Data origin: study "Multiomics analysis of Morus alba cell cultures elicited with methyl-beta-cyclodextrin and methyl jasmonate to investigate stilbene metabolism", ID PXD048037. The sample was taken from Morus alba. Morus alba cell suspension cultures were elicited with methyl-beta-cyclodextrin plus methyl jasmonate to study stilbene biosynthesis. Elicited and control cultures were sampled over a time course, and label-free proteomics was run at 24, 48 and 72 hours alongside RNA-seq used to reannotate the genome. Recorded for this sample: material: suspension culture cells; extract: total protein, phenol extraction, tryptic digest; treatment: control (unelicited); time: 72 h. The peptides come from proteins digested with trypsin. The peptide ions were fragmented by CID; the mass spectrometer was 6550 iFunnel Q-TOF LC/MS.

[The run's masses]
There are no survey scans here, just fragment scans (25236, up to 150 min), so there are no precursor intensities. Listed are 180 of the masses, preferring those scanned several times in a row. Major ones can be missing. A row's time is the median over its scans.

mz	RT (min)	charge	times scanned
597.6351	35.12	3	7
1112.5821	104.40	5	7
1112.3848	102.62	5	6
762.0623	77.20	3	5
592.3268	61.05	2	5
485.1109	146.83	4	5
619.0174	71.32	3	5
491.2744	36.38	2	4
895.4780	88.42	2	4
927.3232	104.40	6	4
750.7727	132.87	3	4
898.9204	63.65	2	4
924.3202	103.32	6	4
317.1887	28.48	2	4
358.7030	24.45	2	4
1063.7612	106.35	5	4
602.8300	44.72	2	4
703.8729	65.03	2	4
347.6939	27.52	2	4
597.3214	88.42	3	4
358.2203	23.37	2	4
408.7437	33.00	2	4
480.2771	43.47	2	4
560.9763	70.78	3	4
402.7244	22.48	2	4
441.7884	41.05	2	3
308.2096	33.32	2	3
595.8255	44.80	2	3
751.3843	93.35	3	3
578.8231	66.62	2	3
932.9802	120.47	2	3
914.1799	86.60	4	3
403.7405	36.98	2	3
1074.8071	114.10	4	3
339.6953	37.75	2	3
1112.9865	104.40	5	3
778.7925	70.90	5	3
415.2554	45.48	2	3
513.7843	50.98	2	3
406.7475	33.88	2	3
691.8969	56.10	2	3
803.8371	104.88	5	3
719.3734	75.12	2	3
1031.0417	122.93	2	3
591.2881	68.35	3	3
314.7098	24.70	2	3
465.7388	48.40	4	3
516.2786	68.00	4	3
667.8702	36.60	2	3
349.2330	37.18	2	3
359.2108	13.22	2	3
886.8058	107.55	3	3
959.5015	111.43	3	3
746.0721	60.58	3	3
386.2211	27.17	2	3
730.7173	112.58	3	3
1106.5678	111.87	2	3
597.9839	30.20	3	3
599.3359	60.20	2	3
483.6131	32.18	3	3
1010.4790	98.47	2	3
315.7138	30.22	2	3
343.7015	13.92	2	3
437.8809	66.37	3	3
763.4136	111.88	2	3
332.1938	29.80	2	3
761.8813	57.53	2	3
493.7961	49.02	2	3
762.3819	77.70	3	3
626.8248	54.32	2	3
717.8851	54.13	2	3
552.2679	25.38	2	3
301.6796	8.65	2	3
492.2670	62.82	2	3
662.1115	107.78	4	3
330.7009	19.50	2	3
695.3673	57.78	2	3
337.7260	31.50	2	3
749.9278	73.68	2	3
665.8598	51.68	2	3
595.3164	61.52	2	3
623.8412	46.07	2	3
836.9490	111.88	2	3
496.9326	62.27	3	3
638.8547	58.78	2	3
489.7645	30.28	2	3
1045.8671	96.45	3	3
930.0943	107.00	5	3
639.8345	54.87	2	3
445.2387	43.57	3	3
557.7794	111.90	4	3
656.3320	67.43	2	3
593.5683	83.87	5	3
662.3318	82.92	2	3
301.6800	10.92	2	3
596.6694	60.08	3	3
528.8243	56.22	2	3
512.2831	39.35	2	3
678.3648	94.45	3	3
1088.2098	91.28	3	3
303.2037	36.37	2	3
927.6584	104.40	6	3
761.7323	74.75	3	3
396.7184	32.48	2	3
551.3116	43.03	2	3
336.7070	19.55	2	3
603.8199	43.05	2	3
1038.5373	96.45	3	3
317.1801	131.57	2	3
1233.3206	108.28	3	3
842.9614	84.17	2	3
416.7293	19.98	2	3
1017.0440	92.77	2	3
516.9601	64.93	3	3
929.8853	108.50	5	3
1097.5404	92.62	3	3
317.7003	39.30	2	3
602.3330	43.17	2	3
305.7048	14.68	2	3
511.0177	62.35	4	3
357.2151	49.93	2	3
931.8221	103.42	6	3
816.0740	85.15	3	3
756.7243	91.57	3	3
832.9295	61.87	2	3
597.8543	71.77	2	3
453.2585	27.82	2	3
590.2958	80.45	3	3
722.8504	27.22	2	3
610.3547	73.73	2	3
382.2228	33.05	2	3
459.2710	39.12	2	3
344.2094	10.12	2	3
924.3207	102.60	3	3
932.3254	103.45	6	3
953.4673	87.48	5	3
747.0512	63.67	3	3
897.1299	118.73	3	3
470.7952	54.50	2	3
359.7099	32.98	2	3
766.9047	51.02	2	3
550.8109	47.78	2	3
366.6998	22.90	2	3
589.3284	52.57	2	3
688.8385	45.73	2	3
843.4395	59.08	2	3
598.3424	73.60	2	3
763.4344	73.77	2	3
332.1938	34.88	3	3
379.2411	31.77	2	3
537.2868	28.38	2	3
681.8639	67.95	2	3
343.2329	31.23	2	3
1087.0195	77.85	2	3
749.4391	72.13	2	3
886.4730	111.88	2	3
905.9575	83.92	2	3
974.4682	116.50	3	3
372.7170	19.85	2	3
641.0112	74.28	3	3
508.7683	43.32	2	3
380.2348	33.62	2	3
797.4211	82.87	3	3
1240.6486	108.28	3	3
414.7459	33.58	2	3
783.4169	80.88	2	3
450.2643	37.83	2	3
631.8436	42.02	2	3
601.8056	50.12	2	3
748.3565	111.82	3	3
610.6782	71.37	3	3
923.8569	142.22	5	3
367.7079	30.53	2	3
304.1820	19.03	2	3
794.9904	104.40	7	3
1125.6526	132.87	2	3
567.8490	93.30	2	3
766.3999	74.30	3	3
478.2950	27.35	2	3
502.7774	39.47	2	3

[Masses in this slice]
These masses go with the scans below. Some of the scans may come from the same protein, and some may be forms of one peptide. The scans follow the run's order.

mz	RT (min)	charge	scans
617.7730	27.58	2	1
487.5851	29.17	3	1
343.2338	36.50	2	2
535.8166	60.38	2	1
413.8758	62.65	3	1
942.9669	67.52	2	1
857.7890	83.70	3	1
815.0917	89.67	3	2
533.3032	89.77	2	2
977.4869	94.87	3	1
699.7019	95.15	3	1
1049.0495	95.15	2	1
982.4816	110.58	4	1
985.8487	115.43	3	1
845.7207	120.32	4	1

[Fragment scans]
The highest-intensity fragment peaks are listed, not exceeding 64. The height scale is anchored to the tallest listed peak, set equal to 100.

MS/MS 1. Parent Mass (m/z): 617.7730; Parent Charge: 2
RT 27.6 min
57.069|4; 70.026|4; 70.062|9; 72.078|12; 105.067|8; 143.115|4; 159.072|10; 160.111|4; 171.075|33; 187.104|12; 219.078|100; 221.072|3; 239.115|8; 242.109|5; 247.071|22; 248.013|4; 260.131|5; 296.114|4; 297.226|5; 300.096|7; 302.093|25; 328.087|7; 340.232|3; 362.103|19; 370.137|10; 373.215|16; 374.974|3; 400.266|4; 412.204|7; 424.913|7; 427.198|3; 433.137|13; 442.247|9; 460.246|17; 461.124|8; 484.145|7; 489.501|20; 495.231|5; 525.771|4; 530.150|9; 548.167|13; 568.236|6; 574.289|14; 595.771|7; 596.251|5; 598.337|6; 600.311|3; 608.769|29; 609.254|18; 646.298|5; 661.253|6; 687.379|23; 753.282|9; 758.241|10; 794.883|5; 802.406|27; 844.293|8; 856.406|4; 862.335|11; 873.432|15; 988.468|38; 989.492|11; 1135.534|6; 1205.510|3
ID: DMDADLNSPTR (confident, 99%)
Peak labels:
219.078  a2
988.468  y9
608.769  precursor-H2O(2+)
802.406  y7
687.379  y6
247.071  b2
362.103  b3
609.254  precursor-NH3(2+)
460.246  y4
373.215  y3
873.432  y8
574.289  y5
433.137  b4
548.167  b5
862.335  b8
530.150  b5-H2O
442.247  y4-H2O
661.253  b6
856.406  y8-NH3

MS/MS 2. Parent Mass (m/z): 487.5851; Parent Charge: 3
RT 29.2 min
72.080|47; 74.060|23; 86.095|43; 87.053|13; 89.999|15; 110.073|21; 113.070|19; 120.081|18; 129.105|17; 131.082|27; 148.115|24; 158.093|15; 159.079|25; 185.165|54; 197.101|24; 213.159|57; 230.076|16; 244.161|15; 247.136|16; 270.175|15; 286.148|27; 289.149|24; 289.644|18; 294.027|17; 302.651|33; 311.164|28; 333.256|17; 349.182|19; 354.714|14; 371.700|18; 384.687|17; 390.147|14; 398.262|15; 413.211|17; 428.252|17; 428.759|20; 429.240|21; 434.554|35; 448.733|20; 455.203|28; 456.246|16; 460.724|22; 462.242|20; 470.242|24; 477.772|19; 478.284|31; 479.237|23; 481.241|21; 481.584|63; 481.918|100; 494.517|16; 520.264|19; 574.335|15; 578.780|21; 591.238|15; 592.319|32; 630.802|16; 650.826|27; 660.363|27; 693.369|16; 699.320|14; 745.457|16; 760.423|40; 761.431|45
ID: no reliable match

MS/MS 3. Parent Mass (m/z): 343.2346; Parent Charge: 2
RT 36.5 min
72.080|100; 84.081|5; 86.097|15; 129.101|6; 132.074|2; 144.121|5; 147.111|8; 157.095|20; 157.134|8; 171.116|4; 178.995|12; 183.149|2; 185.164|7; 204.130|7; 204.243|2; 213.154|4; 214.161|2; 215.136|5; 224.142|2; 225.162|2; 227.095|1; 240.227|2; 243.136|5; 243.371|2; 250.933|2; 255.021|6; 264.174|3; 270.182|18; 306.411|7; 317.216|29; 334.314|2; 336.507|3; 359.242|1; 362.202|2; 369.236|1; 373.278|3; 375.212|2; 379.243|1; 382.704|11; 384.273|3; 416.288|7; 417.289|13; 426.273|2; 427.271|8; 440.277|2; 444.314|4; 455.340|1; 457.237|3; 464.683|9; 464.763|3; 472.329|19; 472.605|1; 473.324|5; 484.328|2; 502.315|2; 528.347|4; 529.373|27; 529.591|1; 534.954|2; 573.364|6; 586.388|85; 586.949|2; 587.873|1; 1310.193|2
ID: VGLVIGK (leaning, 70%); other (doubtful, 30%)
Peak labels:
72.080  immonium V
586.388  y6
317.216  y3
529.373  y5
157.095  b2
270.182  b3
86.097  immonium L/I
147.111  y1
204.130  y2
416.288  y4
129.101  a2
84.081  immonium K-NH3

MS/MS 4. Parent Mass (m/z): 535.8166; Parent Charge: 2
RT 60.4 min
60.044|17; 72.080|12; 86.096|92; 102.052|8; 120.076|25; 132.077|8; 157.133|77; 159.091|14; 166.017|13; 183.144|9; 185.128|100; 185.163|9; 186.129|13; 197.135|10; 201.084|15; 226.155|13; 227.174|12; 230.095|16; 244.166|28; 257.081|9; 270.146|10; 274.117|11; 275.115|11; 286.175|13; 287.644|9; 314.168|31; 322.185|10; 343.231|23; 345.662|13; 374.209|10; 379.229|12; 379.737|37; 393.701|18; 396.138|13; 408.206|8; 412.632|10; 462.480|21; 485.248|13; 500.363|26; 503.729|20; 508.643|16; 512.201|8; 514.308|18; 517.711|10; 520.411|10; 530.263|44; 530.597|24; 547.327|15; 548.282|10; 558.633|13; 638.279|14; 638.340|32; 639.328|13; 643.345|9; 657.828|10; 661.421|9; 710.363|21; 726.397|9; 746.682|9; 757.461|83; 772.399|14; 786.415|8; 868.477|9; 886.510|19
ID: LAEPLGFVPK (confident, 98%)
Peak labels:
185.128  b2
86.096  immonium L/I
757.461  y7
157.133  a2
314.168  b3
244.166  y2
343.231  y3
886.510  y8
547.327  y5
226.155  y2-H2O
286.175  a3
186.129  b2 isotope
72.080  immonium V
379.229  y7(2+)
868.477  y8-H2O

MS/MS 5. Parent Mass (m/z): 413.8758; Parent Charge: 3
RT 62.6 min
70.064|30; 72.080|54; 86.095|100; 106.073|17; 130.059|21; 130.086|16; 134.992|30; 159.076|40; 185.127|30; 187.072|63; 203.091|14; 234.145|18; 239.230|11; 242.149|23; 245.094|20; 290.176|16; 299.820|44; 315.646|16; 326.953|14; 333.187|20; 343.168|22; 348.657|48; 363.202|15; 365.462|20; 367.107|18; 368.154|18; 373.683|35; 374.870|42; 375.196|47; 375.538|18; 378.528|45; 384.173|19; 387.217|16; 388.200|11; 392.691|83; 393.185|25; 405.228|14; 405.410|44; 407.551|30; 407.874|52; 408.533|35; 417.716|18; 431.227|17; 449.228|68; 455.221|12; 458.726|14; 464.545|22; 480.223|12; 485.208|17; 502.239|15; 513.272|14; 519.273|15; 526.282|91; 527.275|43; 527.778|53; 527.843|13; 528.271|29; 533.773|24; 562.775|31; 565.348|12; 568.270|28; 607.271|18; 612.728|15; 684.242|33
ID: VNEIAEHNWK (tentative, 40%); other (tentative, 60%)
Peak labels:
86.095  immonium L/I
392.691  y6(2+)
449.228  y7(2+)
72.080  immonium V
407.874  precursor-H2O(3+)
348.657  y5-NH3(2+)
299.820  y7(3+)
527.275  b5
343.168  b3
333.187  y2
384.173  y6-NH3(2+)
130.086  y1-NH3

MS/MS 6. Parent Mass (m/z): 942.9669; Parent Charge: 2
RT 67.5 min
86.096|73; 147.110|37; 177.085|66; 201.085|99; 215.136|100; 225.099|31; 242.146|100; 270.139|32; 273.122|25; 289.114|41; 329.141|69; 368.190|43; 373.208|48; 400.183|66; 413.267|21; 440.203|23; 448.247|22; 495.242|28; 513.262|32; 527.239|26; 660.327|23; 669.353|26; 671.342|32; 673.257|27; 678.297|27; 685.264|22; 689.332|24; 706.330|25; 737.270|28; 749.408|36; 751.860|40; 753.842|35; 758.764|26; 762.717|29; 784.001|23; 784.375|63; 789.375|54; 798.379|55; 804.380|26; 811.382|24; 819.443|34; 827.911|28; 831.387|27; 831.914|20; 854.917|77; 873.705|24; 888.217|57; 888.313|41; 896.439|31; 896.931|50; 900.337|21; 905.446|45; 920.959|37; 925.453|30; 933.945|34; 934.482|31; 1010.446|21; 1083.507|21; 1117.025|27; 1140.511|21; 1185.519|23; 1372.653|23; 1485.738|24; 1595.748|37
ID: AEAQIGVDMHSALNSALTG (confident, 99%)
Peak labels:
201.085  b2
854.917  b17(2+)
86.096  immonium L/I
400.183  b4
177.085  y2
784.375  b8
798.379  b16(2+)
789.375  b16-H2O(2+)
896.931  b18-NH3(2+)
373.208  int(SALT)
905.446  b18(2+)
1595.748  b16
753.842  b15-H2O(2+)
933.945  precursor-H2O(2+)
513.262  b5
896.439  b18-H2O(2+)
669.353  b7
1485.738  y15
1372.653  y14
448.247  y5
1083.507  y11-H2O

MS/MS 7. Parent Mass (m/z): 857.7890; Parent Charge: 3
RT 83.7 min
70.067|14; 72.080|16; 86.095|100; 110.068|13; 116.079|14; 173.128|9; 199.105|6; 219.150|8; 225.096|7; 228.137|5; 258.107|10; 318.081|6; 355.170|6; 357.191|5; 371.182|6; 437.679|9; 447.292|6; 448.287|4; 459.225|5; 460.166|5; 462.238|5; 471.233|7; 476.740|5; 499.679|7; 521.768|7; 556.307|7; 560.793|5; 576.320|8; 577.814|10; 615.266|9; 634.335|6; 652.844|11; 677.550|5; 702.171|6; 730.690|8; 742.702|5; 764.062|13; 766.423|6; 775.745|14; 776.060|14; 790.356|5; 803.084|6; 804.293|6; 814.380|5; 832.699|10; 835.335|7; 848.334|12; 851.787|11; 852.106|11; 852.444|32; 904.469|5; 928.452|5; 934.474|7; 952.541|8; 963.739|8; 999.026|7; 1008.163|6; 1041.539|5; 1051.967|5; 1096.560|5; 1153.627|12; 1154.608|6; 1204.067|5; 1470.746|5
ID: VFLHSDDLLLNLQEMNLETAKK (tentative, 60%); other (tentative, 40%)
Peak labels:
86.095  immonium L/I
852.444  precursor-NH3(3+) isotope
72.080  immonium V
775.745  y20(3+)
1153.627  b10
652.844  y11(2+)
852.106  precursor-NH3(3+)
851.787  precursor-H2O(3+)
219.150  a2
447.292  y4
766.423  y13(2+)
634.335  b11(2+)
1154.608  y20-NH3(2+)
814.380  b7

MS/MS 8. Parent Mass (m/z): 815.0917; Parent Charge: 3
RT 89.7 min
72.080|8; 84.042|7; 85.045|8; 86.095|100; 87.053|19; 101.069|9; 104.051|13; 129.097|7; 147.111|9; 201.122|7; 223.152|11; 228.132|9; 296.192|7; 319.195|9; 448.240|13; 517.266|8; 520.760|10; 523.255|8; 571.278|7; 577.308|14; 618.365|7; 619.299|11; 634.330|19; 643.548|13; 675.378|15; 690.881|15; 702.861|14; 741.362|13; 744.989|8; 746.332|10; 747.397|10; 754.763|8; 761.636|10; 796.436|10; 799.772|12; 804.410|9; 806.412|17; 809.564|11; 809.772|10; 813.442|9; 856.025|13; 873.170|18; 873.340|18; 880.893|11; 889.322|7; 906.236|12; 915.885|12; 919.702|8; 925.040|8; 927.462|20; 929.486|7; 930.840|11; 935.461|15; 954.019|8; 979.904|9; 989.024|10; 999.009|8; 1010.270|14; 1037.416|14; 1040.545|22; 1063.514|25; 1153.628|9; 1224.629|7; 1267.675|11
ID: VFLHSDDLLLNLQEMNLETAK (confident, 99%)
Peak labels:
86.095  immonium L/I
1063.514  y9
1040.545  b9
927.462  b8
634.330  b11(2+)
806.412  y7
690.881  b12(2+)
675.378  y6
935.461  y8
577.308  b10(2+)
104.051  immonium M
448.240  y4
1267.675  b11
147.111  y1
1153.628  b10
319.195  y3
523.255  y9-H2O(2+)
72.080  immonium V
201.122  y2-NH3

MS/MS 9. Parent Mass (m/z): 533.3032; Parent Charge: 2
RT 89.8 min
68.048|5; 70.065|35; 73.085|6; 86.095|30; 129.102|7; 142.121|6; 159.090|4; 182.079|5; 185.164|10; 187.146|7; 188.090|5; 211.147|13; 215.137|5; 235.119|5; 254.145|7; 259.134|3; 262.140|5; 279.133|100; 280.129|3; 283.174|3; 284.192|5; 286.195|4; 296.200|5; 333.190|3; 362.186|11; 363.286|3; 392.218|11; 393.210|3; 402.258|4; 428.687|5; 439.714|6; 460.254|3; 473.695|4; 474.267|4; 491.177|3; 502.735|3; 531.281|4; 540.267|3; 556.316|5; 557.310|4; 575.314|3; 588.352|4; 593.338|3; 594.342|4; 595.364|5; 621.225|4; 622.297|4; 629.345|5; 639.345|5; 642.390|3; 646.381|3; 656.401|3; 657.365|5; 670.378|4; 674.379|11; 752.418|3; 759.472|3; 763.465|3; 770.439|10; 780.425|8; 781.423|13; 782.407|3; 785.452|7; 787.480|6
ID: LTVNFVLPY (fairly confident, 95%)
Peak labels:
279.133  y2
70.065  immonium P
86.095  immonium L/I
392.218  y3
674.379  b6
770.439  b7-NH3
187.146  a2
787.480  b7
182.079  y1
657.365  b6-NH3
215.137  b2
296.200  b3-H2O
474.267  int(NFVL)
557.310  b5-H2O
460.254  int(VNFV)
575.314  b5
759.472  a7

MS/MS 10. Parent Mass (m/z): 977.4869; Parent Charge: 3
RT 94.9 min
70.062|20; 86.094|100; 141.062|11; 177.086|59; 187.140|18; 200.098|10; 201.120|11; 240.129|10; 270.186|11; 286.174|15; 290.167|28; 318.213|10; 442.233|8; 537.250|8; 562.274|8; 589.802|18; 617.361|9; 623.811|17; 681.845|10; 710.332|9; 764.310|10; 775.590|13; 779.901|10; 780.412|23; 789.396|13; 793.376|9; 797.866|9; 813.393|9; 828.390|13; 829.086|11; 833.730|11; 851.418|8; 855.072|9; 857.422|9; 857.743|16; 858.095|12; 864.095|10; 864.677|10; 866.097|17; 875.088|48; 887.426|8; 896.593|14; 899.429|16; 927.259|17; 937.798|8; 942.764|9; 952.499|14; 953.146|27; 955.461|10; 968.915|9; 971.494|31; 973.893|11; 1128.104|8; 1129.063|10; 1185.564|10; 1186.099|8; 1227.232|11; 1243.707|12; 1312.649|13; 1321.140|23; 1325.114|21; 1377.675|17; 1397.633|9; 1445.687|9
Compared with scan 6, the neutral mass is about 1045.52 Da heavier. Shared peaks include that scan's y2. Shifted by that mass, divided by the ion's charge: scan 6's b4 to 1445.687 (b14 here), b16(2+) to 1321.140 (b26(2+) here), b17(2+) to 1377.675 (b27(2+) here).
ID: LSSATTDLEKAEAQIGVDMHSALNSALTG (fairly confident, 90%)
Peak labels:
86.094  immonium L/I
177.086  y2
971.494  precursor-H2O(3+)
290.167  y3
1321.140  b26(2+)
1377.675  b27(2+)
623.811  b12(2+)
286.174  int(ALT)
952.499  y10-H2O
789.396  b8
1312.649  b26-NH3(2+)
201.120  b2
1185.564  y23(2+)
779.901  b15(2+)
1445.687  b14
562.274  y6
442.233  b5-H2O

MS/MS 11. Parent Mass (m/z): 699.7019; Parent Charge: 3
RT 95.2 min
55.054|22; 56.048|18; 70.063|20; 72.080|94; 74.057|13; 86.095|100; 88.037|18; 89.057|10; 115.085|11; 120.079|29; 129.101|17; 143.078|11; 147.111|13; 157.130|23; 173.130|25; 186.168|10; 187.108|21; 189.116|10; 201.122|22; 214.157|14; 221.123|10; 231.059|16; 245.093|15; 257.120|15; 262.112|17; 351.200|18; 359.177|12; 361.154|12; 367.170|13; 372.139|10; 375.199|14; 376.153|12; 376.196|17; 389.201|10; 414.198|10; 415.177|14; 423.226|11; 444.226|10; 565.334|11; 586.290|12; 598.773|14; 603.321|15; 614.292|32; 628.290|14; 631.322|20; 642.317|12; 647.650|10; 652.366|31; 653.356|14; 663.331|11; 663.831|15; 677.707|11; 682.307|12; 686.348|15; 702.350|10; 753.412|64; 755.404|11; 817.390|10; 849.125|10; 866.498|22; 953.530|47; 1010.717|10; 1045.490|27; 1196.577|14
ID: AANFNIALDDVSITSLTFGK (confident, 99%)
Peak labels:
86.095  immonium L/I
72.080  immonium V
753.412  y7
953.530  y9
614.292  b6-NH3
652.366  y6
120.079  immonium F
1045.490  b10
173.130  int(SI-CO)
866.498  y8
201.122  int(SI)
187.108  y2-NH3
631.322  b6
351.200  y3
129.101  y1-H2O
231.059  int(DD)
603.321  a6
257.120  b3
375.199  int(FNI)
147.111  y1
565.334  y5
115.085  a2
702.350  b7
389.201  int(SITS)

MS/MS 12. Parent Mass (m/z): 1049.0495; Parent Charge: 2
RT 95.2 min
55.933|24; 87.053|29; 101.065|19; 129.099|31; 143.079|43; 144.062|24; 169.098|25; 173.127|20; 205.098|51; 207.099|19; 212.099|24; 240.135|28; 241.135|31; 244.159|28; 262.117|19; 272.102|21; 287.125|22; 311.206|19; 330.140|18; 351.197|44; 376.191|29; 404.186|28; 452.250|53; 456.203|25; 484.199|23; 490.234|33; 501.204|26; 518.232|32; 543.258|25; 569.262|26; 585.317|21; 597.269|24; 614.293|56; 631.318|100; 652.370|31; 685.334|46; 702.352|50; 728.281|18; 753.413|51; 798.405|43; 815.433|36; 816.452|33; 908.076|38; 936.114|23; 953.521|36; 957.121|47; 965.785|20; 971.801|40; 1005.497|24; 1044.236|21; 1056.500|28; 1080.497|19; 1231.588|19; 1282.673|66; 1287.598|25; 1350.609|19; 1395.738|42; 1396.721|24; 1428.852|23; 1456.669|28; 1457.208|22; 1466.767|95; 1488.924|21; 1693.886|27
Same neutral mass as scan 11, in a different charge state and at about the same time. Shared peaks include that scan's b6, b7, y3, y6, y7 and y9.
ID: AANFNIALDDVSITSLTFGK (confident, 99%)
Peak labels:
631.318  b6
1466.767  y14
1282.673  y12
614.293  b6-NH3
452.250  y4
753.413  y7
702.352  b7
685.334  b7-NH3
351.197  y3
798.405  b8-NH3
143.079  b2
1395.738  y13
815.433  b8
953.521  y9
518.232  b5
652.370  y6
404.186  b4
1693.886  y16
501.204  b5-NH3
262.117  int(NF)
1231.588  b12

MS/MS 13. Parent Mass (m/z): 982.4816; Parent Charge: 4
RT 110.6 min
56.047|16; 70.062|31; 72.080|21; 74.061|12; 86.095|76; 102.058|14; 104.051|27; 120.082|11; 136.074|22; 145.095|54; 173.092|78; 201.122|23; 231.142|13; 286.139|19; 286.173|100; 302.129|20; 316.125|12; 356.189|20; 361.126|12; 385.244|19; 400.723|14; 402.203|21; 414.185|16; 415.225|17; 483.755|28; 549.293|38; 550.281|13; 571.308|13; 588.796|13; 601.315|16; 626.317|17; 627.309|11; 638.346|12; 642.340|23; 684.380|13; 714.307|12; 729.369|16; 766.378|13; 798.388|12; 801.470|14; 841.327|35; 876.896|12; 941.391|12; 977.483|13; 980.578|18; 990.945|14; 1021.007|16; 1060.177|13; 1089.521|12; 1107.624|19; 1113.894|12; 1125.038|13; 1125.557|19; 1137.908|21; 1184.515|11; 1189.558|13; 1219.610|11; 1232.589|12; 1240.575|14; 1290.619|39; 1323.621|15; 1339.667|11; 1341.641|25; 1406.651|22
ID: TALVDAASVSSLMTTTEAVVVELPKDDKDVPAMGGMDY (fairly confident, 90%)
Peak labels:
286.173  b3
173.092  b2
86.095  immonium L/I
145.095  a2
1290.619  y24(2+)
841.327  y8
70.062  immonium P
104.051  immonium M
642.340  b7
201.122  int(SL)
136.074  immonium Y
1406.651  y26(2+)
72.080  immonium V
286.139  int(VDA)
385.244  b4
729.369  b8
1189.558  y22(2+)
571.308  b6
1125.038  y21(2+)
74.061  a1
1089.521  y20(2+)

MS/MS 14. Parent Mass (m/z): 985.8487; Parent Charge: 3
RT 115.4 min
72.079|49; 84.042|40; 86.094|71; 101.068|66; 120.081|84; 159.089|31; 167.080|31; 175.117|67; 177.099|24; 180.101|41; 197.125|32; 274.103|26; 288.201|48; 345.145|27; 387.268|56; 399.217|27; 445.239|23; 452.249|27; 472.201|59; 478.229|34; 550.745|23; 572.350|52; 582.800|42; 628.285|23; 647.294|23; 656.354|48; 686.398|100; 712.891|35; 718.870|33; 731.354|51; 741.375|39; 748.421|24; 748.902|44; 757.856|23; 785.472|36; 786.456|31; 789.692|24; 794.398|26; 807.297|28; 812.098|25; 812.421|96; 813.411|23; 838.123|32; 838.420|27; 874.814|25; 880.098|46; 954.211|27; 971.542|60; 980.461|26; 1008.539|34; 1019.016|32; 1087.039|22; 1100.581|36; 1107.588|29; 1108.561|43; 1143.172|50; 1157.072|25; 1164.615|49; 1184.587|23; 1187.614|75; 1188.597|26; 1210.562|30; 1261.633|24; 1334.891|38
ID: LGEVQDVAPVVGFLASDASEWVNGQVIR (confident, 99%)
Peak labels:
686.398  y6
812.421  b8
120.081  immonium F
1187.614  y10
86.094  immonium L/I
175.117  y1
971.542  y8
472.201  int(EVQD)
387.268  y3
572.350  y5
72.079  immonium V
1164.615  b12
288.201  y2
741.375  b7
785.472  y7
1100.581  y9
1008.539  b10
159.089  immonium W
1107.588  b11
399.217  b4
794.398  b8-H2O
274.103  int(ASD)
757.856  y14-NH3(2+)

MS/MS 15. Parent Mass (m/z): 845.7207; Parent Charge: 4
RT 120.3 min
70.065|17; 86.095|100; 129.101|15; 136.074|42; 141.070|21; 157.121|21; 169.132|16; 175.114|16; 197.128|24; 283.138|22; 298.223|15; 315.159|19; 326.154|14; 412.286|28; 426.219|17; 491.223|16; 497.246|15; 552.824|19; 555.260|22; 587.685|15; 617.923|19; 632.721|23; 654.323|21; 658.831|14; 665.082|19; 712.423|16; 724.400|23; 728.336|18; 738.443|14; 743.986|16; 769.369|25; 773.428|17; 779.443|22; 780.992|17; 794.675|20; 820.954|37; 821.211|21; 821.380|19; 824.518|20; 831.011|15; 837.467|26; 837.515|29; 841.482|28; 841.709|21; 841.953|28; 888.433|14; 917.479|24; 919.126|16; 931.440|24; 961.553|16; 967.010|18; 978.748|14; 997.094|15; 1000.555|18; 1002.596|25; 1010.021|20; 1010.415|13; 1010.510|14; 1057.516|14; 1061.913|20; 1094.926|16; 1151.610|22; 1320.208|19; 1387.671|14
ID: VPGGAASALIKIGIIGGIGLYAAANSLYNVEGGHR (fairly confident, 90%)
Peak labels:
86.095  immonium L/I
136.074  immonium Y
820.954  y34(4+)
837.467  b10
931.440  y8
197.128  b2
724.400  b9
1151.610  y23(2+)
555.260  y5
283.138  int(PGGA)
821.211  y34(4+) isotope
654.323  y6
1061.913  y33(3+)
1010.021  y20(2+)
1320.208  y26-NH3(2+)
70.065  immonium P
426.219  y4
169.132  a2
997.094  b22(2+)
1387.671  y13
738.443  b17(2+)
658.831  y12(2+)

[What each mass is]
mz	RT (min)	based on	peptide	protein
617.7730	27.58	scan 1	DMDADLNSPTR	Far upstream element-binding protein 2 (W9R3G4)
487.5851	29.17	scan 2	no label	-
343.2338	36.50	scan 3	VGLVIGK (uncertain)	Far upstream element-binding protein 2 (W9R3G4), if the peptide is right
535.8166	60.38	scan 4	LAEPLGFVPK	Sulfite reductase [ferredoxin], chloroplastic (W9RR24)
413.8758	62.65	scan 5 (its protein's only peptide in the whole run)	VNEIAEHNWK (only a guess)	Phospholipase D (W9T0M5), if the peptide is right (rests on one peptide)
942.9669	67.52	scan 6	AEAQIGVDMHSALNSALTG	ATP synthase subunit delta', mitochondrial (W9QU14)
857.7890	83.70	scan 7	VFLHSDDLLLNLQEMNLETAKK (uncertain)	Prohibitin (W9R5K3), if the peptide is right
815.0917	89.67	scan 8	VFLHSDDLLLNLQEMNLETAK	Prohibitin (W9R5K3)
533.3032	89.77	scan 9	LTVNFVLPY	ATP synthase subunit delta', mitochondrial (W9QU14)
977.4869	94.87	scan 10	LSSATTDLEKAEAQIGVDMHSALNSALTG	ATP synthase subunit delta', mitochondrial (W9QU14)
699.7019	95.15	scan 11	AANFNIALDDVSITSLTFGK	Prohibitin (W9R5K3)
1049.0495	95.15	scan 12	AANFNIALDDVSITSLTFGK	Prohibitin (W9R5K3)
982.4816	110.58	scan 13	TALVDAASVSSLMTTTEAVVVELPKDDKDVPAMGGMDY	Chaperonin CPN60-2 (W9R5Z3)
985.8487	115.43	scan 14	LGEVQDVAPVVGFLASDASEWVNGQVIR	Short-chain type (W9QIF4)
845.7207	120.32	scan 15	VPGGAASALIKIGIIGGIGLYAAANSLYNVEGGHR	Prohibitin (W9R5K3)

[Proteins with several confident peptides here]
- Scans 6, 9 and 10: 3 peptides of ATP synthase subunit delta', mitochondrial (L484_008025, W9QU14, Morus notabilis). These scans cover residues 72-80 and 174-202 of its 202 residues.
- Scans 8, 11, 12 and 15: 3 peptides of Prohibitin (L484_010535, W9R5K3, Morus notabilis). These scans cover residues 11-45, 168-187 and 267-287 of its 288 residues. Scan 7 may belong here too.